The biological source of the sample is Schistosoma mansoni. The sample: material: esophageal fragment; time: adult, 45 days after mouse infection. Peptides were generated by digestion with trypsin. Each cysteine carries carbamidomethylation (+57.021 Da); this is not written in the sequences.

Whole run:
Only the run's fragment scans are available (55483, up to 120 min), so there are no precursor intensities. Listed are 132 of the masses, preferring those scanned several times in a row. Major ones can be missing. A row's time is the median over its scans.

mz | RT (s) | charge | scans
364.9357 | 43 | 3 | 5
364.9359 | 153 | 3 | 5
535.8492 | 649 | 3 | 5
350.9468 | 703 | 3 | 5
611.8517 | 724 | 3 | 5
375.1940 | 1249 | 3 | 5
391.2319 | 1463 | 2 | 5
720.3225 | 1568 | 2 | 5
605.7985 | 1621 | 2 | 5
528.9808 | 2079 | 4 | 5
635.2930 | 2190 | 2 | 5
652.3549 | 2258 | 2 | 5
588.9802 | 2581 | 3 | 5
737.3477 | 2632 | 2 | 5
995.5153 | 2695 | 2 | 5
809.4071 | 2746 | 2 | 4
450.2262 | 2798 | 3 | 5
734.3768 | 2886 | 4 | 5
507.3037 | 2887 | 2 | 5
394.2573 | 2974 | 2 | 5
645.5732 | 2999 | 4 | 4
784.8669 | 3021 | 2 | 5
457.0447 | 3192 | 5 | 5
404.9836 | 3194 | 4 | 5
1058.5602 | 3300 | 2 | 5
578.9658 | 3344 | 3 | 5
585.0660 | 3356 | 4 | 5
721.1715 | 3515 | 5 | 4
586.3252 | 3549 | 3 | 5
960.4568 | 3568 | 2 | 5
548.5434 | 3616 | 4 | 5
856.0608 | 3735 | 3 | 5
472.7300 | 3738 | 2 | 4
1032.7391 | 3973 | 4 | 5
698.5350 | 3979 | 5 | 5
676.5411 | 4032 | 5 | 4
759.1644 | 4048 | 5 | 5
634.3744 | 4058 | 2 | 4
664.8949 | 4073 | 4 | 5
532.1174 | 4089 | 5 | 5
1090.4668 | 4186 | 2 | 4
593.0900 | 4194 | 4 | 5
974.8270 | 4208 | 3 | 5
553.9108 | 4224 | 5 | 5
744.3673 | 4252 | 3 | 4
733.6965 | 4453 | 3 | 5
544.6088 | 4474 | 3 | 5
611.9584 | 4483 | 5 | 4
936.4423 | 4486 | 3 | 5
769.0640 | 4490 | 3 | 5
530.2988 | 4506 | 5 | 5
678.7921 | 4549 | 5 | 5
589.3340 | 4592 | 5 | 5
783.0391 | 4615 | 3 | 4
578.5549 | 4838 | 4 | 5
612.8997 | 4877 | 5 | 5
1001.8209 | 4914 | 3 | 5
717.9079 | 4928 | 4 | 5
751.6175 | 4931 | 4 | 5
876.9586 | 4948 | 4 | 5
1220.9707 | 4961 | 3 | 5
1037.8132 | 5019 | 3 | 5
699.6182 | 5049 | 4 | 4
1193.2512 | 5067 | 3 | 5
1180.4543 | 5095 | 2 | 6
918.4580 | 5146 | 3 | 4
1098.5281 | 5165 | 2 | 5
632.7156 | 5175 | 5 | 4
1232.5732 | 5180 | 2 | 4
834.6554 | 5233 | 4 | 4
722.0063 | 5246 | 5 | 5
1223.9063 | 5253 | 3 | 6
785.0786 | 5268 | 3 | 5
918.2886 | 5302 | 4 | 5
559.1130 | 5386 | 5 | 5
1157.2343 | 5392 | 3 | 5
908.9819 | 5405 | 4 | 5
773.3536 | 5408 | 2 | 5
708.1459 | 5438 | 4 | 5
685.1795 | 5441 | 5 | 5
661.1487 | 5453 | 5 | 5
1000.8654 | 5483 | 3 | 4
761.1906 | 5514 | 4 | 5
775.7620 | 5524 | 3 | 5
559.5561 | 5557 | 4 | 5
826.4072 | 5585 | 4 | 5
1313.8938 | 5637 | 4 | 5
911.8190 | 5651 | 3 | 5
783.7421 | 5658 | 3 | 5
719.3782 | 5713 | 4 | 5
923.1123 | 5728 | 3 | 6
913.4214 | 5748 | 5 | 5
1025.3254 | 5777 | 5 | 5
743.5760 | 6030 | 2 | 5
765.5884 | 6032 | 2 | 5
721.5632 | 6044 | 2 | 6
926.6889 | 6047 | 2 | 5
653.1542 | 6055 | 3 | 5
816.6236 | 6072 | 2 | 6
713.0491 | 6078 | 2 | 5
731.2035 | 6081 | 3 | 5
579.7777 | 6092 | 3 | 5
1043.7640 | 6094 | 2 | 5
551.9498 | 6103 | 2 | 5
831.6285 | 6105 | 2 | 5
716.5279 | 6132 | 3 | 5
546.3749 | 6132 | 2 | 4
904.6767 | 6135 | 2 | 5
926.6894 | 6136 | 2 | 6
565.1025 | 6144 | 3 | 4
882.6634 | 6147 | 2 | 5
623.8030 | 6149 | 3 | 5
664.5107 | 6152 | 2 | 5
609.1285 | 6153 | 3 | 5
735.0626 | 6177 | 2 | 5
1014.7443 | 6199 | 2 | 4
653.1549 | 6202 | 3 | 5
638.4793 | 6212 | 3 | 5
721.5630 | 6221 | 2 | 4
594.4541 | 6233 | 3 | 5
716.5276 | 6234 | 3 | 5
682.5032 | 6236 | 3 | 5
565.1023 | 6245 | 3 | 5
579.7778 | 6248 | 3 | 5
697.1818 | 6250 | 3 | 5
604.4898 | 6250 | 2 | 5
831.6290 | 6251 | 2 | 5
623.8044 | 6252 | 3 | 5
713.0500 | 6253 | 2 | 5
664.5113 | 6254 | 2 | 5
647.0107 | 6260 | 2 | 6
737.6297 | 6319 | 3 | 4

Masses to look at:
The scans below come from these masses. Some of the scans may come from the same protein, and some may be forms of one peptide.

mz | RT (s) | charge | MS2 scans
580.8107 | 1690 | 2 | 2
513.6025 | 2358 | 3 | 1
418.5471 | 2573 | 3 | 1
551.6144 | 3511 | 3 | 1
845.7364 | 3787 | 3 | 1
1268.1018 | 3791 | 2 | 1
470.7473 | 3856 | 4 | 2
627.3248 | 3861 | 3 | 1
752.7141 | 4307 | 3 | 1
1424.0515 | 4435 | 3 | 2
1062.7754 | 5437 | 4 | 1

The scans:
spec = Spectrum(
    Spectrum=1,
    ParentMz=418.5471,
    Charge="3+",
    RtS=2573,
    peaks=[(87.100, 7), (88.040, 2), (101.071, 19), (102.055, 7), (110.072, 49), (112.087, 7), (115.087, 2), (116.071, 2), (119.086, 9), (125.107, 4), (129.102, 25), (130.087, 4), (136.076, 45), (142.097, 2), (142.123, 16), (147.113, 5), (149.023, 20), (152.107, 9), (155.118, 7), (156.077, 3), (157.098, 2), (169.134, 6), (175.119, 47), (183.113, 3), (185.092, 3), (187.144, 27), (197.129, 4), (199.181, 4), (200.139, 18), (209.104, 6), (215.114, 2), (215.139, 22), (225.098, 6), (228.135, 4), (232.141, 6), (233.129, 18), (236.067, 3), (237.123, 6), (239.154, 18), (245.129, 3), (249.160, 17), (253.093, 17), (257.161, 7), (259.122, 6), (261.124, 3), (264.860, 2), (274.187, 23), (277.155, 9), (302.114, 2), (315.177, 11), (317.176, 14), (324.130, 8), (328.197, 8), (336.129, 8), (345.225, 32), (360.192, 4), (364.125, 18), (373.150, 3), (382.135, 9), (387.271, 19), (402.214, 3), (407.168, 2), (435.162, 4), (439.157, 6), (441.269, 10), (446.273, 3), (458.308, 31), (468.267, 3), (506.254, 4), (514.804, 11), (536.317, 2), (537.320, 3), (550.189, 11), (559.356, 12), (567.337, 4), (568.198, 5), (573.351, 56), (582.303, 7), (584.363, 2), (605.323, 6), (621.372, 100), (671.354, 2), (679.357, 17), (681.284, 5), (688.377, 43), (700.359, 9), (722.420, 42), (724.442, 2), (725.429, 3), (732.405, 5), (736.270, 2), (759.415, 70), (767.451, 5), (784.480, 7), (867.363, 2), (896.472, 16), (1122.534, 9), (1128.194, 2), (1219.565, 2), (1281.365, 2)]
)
Proposed peptides: {"LEDHADWLVR": "99%"}
What each peak is:
m/z 88.040: imm. D
m/z 102.055: imm. E
m/z 110.072: imm. H
m/z 112.087: imm. R-NH3
m/z 175.119: y1
m/z 215.139: a2
m/z 257.161: y2-NH3
m/z 274.187: y2
m/z 324.130: internal DHA
m/z 364.125: internal EDH-H2O
m/z 373.150: internal ADW
m/z 382.135: internal EDH
m/z 387.271: y3
m/z 439.157: internal DHAD
m/z 506.254: y8++
m/z 573.351: y4
m/z 671.354: y5-NH3
m/z 681.284: b6
m/z 688.377: y5
m/z 759.415: y6
m/z 867.363: b7
m/z 896.472: y7
m/z 1122.534: y9-H2O

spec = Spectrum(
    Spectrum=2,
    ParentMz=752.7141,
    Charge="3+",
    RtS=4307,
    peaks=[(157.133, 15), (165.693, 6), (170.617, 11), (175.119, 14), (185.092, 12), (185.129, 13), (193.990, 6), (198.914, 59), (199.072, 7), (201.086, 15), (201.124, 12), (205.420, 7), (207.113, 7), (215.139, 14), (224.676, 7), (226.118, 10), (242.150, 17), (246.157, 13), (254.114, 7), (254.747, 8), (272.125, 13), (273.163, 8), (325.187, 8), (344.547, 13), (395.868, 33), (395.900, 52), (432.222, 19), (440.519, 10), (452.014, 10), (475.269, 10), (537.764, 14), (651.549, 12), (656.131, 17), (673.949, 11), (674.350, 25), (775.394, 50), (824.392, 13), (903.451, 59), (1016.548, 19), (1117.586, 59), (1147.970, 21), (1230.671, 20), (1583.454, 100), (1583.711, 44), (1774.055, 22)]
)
Proposed peptides: {"EAAVDPSNELLTLQTELGEAR": "99%"}
What each peak is:
m/z 175.119: y1
m/z 201.086: b2
m/z 242.150: internal AAV
m/z 246.157: y2
m/z 254.114: b3-H2O
m/z 272.125: b3
m/z 432.222: y4
m/z 674.350: y6
m/z 775.394: y7
m/z 903.451: y8
m/z 1016.548: y9
m/z 1117.586: y10
m/z 1230.671: y11

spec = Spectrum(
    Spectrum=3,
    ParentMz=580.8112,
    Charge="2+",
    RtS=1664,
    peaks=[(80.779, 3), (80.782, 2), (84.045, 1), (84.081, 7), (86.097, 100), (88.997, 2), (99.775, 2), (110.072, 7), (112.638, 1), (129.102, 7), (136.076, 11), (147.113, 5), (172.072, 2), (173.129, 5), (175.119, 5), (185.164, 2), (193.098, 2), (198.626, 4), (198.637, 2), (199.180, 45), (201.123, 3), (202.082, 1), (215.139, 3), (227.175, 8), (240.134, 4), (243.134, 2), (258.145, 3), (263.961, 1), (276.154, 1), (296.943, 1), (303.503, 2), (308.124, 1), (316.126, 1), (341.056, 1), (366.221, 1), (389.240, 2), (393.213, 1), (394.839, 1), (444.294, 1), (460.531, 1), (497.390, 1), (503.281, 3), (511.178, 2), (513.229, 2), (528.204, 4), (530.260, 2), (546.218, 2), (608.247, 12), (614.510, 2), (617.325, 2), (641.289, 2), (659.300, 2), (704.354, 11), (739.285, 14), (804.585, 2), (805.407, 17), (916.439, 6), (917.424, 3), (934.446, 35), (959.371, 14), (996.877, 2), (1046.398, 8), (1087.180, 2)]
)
Proposed peptides: {"LIETSNNIEK": "99%"}
What each peak is:
m/z 84.045: imm. E-H2O
m/z 84.081: imm. K-NH3
m/z 86.097: imm. L/I
m/z 129.102: y1-H2O
m/z 147.113: y1
m/z 199.180: a2
m/z 202.082: internal SN
m/z 215.139: internal IE-CO
m/z 227.175: b2
m/z 243.134: internal IE
m/z 258.145: y2-H2O
m/z 276.154: y2
m/z 316.126: internal SNN
m/z 389.240: y3
m/z 503.281: y4
m/z 617.325: y5
m/z 704.354: y6
m/z 805.407: y7
m/z 916.439: y8-H2O
m/z 917.424: y8-NH3
m/z 934.446: y8

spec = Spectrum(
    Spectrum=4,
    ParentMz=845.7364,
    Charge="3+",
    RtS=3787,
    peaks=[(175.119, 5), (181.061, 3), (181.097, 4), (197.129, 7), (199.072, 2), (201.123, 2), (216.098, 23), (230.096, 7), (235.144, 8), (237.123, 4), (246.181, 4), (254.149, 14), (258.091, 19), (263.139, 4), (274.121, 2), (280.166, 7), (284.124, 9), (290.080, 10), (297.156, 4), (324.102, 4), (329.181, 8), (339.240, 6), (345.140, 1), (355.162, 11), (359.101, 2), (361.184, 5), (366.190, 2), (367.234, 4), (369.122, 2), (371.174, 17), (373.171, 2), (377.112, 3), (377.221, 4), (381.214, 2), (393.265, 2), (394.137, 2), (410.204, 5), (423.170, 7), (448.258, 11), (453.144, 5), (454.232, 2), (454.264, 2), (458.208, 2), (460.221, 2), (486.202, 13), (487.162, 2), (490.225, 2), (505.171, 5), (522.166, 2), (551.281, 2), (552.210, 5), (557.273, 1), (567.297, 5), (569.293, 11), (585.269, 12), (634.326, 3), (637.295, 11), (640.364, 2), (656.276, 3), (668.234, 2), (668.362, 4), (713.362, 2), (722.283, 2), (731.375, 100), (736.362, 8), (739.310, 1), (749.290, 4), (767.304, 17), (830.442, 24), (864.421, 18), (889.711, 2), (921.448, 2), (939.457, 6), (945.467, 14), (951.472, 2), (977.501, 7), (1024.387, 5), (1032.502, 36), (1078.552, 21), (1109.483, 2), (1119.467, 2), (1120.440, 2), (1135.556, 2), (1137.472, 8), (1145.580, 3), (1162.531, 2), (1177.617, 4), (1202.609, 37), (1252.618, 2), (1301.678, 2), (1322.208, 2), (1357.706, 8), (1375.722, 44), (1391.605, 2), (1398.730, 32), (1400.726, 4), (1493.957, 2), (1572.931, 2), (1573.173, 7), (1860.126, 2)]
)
Proposed peptides: {"VYCESQPCLPVGLSDVPGEAMVK": "99%"}
What each peak is:
m/z 197.129: internal PV
m/z 201.123: internal LS
m/z 216.098: internal SQ
m/z 230.096: internal PC-CO
m/z 235.144: a2
m/z 246.181: y2
m/z 254.149: internal PVG
m/z 258.091: internal PC
m/z 263.139: b2
m/z 274.121: internal CL
m/z 284.124: internal PGE
m/z 290.080: internal CE
m/z 324.102: internal YC
m/z 345.140: internal ESQ
m/z 355.162: internal PGEA
m/z 359.101: internal CES-H2O
m/z 366.190: y7++
m/z 367.234: internal LPVG
m/z 371.174: internal PCL
m/z 373.171: internal GLSD
m/z 377.112: internal CES
m/z 377.221: y3
m/z 423.170: b3
m/z 448.258: y4
m/z 453.144: internal YCE
m/z 454.264: internal PVGLS
m/z 486.202: internal PGEAM
m/z 505.171: internal CESQ
m/z 552.210: b4
m/z 567.297: internal PCLPV
m/z 569.293: internal PVGLSD
m/z 585.269: internal PGEAMV
m/z 634.326: y6
m/z 713.362: y7-H2O
m/z 731.375: y7
m/z 739.310: a6
m/z 749.290: b6-H2O
m/z 767.304: b6
m/z 830.442: y8
m/z 945.467: y9
m/z 1024.387: b8
m/z 1032.502: y10
m/z 1109.483: a9
m/z 1119.467: b9-H2O
m/z 1120.440: b9-NH3
m/z 1137.472: b9
m/z 1145.580: y11
m/z 1202.609: y12
m/z 1301.678: y13
m/z 1398.730: y14

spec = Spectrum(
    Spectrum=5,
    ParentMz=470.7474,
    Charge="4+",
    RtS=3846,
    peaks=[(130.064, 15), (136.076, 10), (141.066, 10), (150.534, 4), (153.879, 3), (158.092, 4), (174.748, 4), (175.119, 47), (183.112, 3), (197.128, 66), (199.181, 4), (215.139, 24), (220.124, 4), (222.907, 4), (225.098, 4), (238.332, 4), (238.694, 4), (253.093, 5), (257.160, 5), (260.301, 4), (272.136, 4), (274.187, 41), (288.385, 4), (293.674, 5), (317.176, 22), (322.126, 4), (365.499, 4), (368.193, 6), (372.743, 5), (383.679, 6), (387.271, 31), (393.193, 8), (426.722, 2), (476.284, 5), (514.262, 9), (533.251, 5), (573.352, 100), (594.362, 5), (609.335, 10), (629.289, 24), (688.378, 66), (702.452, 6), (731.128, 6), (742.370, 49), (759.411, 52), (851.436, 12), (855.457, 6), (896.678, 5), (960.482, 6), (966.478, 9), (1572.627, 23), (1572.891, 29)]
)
Against scan 1, the neutral mass is about 626.34 Da heavier. The peaks in common include scan 1's y1, y2, y3, y4, y5 and y6.
Proposed peptides: {"ELLDRLEDHADWLVR": "90%"}
What each peak is:
m/z 158.092: y1-NH3
m/z 175.119: y1
m/z 215.139: a2
m/z 225.098: internal DH-CO
m/z 253.093: internal DH
m/z 257.160: y2-NH3
m/z 272.136: internal DR
m/z 274.187: y2
m/z 387.271: y3
m/z 426.722: b7-NH3++
m/z 514.262: internal DRLE
m/z 573.352: y4
m/z 609.335: b5-H2O
m/z 688.378: y5
m/z 759.411: y6

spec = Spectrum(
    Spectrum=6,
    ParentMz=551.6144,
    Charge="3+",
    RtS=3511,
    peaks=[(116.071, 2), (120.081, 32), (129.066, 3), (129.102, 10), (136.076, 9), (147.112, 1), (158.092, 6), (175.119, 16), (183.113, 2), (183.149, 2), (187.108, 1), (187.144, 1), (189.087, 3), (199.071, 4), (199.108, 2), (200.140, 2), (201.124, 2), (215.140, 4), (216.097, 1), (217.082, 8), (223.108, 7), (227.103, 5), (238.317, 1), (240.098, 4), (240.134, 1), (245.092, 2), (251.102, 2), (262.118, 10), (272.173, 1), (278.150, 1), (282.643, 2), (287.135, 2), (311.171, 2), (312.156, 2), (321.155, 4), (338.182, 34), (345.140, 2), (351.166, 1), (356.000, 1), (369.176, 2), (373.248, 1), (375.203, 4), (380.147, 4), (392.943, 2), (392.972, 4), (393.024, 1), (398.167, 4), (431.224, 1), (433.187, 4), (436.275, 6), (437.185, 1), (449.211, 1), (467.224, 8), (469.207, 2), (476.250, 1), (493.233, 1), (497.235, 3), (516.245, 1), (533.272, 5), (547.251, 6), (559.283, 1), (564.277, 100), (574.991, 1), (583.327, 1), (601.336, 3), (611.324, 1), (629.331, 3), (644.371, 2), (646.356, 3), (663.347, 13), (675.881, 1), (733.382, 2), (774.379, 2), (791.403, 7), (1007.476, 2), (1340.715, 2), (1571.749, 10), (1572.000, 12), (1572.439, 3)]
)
Proposed peptides: {"FNLTGLSEQVPEYR": "99%"}
What each peak is:
m/z 120.081: imm. F
m/z 136.076: imm. Y
m/z 158.092: y1-NH3
m/z 175.119: y1
m/z 183.113: internal LS-H2O
m/z 187.144: internal LT-CO
m/z 189.087: internal SE-CO
m/z 199.071: internal SE-H2O
m/z 199.108: internal PE-CO
m/z 201.124: internal LS
m/z 215.140: internal LT
m/z 217.082: internal SE
m/z 227.103: internal PE
m/z 245.092: b2-NH3
m/z 262.118: b2
m/z 282.643: y4++
m/z 321.155: y2-NH3
m/z 338.182: y2
m/z 345.140: internal SEQ
m/z 375.203: b3
m/z 449.211: y3-H2O
m/z 467.224: y3
m/z 476.250: b4
m/z 516.245: b5-NH3
m/z 533.272: b5
m/z 547.251: y4-NH3
m/z 564.277: y4
m/z 629.331: b6-NH3
m/z 646.356: b6
m/z 663.347: y5
m/z 733.382: b7
m/z 774.379: y6-NH3
m/z 791.403: y6
m/z 1007.476: y8

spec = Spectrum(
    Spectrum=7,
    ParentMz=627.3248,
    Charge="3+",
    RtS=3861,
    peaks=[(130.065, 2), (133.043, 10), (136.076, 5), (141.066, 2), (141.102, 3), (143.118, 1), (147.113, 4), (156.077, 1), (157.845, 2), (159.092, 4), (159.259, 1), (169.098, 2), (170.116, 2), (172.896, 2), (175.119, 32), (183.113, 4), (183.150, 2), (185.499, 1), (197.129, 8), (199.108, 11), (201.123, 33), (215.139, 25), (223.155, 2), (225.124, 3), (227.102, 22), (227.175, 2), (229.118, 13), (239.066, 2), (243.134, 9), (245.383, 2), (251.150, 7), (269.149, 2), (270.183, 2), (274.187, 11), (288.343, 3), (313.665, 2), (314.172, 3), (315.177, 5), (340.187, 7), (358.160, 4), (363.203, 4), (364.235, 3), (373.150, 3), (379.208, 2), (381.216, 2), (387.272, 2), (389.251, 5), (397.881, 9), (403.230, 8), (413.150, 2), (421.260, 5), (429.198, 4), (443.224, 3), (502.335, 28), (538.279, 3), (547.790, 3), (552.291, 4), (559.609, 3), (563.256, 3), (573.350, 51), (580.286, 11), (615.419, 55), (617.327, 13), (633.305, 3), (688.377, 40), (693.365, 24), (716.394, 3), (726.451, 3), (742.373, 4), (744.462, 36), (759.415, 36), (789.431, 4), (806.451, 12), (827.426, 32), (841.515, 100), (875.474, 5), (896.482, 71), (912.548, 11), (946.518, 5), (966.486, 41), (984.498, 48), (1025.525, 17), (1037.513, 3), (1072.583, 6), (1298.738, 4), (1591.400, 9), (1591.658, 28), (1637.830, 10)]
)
The same neutral mass as scan 5, at another charge and at about the same time. Recurring here: that scan's y1, y2, y3, y4, y5 and y6.
Proposed peptides: {"ELLDRLEDHADWLVR": "99%"}
What each peak is:
m/z 159.092: imm. W
m/z 175.119: y1
m/z 215.139: a2
m/z 225.124: b2-H2O
m/z 243.134: b2
m/z 274.187: y2
m/z 314.172: b5++
m/z 358.160: internal LED
m/z 373.150: internal ADW
m/z 387.272: y3
m/z 573.350: y4
m/z 688.377: y5
m/z 759.415: y6
m/z 896.482: y7
m/z 966.486: b8-H2O
m/z 984.498: b8
m/z 1637.830: y13

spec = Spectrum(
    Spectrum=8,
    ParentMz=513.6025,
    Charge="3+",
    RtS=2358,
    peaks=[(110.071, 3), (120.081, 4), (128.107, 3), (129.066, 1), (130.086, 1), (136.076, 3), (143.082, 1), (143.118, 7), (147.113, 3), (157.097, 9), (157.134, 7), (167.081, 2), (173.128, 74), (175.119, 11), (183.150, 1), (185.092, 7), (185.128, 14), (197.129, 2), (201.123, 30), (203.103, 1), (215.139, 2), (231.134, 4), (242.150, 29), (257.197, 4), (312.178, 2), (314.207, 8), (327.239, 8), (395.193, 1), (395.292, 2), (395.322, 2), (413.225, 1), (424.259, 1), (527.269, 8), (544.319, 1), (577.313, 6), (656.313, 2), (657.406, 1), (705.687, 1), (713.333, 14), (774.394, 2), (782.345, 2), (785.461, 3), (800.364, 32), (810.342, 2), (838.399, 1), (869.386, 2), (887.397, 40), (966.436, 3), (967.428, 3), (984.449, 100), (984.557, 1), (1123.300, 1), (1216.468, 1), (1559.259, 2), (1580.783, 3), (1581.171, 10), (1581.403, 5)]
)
Proposed peptides: {"SLLAGLPSSGENTHR": "99%"}
What each peak is:
m/z 110.071: imm. H
m/z 129.066: internal AG
m/z 157.097: internal PS-CO
m/z 157.134: internal LA-CO
m/z 167.081: internal PS-H2O
m/z 173.128: a2
m/z 175.119: y1
m/z 185.092: internal PS
m/z 185.128: internal LA
m/z 201.123: b2
m/z 242.150: internal LAG
m/z 312.178: y2
m/z 314.207: b3
m/z 413.225: y3
m/z 424.259: b5-H2O
m/z 527.269: y4
m/z 656.313: y5
m/z 713.333: y6
m/z 800.364: y7
m/z 869.386: y8-H2O
m/z 887.397: y8
m/z 966.436: y9-H2O
m/z 967.428: y9-NH3
m/z 984.449: y9

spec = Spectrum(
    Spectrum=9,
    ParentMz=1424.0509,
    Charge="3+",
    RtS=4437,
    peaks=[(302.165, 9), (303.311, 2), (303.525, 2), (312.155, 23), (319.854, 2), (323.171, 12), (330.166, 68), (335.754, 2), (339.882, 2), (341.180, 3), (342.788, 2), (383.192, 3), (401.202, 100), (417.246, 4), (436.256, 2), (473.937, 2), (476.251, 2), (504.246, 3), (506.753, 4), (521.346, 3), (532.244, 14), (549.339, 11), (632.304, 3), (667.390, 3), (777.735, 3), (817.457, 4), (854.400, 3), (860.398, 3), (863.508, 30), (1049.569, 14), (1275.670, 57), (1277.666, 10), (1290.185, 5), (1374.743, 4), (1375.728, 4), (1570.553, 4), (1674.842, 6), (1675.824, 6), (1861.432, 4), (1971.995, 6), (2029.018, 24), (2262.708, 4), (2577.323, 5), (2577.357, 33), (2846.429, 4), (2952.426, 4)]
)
Proposed peptides: no reliable match

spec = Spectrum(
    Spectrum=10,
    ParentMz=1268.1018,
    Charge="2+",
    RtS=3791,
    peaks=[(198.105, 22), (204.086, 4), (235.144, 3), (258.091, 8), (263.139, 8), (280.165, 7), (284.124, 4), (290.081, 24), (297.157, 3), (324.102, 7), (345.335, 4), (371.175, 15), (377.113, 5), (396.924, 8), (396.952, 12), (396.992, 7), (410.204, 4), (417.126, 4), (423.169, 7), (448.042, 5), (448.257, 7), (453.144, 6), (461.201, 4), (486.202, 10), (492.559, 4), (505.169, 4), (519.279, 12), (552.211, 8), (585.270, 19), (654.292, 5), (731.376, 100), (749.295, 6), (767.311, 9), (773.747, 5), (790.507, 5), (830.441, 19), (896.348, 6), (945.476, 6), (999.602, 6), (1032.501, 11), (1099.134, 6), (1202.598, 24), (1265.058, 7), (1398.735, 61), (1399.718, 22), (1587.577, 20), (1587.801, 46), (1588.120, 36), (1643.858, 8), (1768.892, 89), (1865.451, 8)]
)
Same neutral mass as scan 4, at another charge and at about the same time. The peaks in common include scan 4's b6, y4, y7, y8, y9, y10, y12 and y14.
Proposed peptides: {"VYCESQPCLPVGLSDVPGEAMVK": "99%"}
What each peak is:
m/z 235.144: a2
m/z 258.091: internal PC
m/z 263.139: b2
m/z 284.124: internal PGE
m/z 290.081: internal CE
m/z 324.102: internal YC
m/z 371.175: internal PCL
m/z 377.113: internal CES
m/z 423.169: b3
m/z 448.257: y4
m/z 453.144: internal YCE
m/z 486.202: internal PGEAM
m/z 505.169: internal CESQ
m/z 552.211: b4
m/z 585.270: internal PGEAMV
m/z 731.376: y7
m/z 749.295: b6-H2O
m/z 767.311: b6
m/z 830.441: y8
m/z 945.476: y9
m/z 1032.501: y10
m/z 1202.598: y12
m/z 1398.735: y14
m/z 1768.892: y17

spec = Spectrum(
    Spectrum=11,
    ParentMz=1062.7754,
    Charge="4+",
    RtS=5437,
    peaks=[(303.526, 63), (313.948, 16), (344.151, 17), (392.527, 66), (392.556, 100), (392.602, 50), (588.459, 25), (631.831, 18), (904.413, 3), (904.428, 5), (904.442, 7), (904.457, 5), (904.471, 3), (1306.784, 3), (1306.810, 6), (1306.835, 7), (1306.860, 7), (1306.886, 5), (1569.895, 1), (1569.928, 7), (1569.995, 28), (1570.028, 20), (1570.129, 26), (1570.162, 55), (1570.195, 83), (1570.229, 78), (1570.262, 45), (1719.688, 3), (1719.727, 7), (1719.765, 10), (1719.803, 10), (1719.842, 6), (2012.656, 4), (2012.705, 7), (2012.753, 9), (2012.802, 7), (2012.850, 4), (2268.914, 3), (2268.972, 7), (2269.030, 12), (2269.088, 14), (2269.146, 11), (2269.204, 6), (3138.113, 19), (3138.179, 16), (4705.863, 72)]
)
Proposed peptides: unknown

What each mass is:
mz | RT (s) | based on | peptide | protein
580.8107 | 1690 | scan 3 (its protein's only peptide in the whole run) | LIETSNNIEK | Abl-binding protein-related (A0A3Q0KIR9) (rests on one peptide)
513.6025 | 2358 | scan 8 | SLLAGLPSSGENTHR | Surfeit locus protein, putative (A0A3Q0KTC7)
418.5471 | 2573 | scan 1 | LEDHADWLVR | Surfeit locus protein, putative (A0A3Q0KTC7)
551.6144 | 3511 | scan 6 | FNLTGLSEQVPEYR | Casein kinase II subunit beta (G4VM90)
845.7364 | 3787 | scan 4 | VYCESQPCLPVGLSDVPGEAMVK | Casein kinase II subunit beta (G4VM90)
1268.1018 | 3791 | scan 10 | VYCESQPCLPVGLSDVPGEAMVK | Casein kinase II subunit beta (G4VM90)
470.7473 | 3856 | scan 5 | ELLDRLEDHADWLVR | Surfeit locus protein, putative (A0A3Q0KTC7)
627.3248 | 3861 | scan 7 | ELLDRLEDHADWLVR | Surfeit locus protein, putative (A0A3Q0KTC7)
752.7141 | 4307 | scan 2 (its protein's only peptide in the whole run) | EAAVDPSNELLTLQTELGEAR | Homeobox protein cut-like (A0A3Q0KT61) (rests on one peptide)
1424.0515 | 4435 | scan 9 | no label | -
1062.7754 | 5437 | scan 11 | no label | -

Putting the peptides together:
- Scans 1, 5, 7 and 8: 3 peptides of Surfeit locus protein, putative (A0A3Q0KTC7). These scans cover residues 13-27 and 147-161 of its 276 residues.
- Scans 4, 6 and 10: 2 peptides of Casein kinase II subunit beta (G4VM90). These scans cover residues 34-47 and 110-132 of its 217 residues.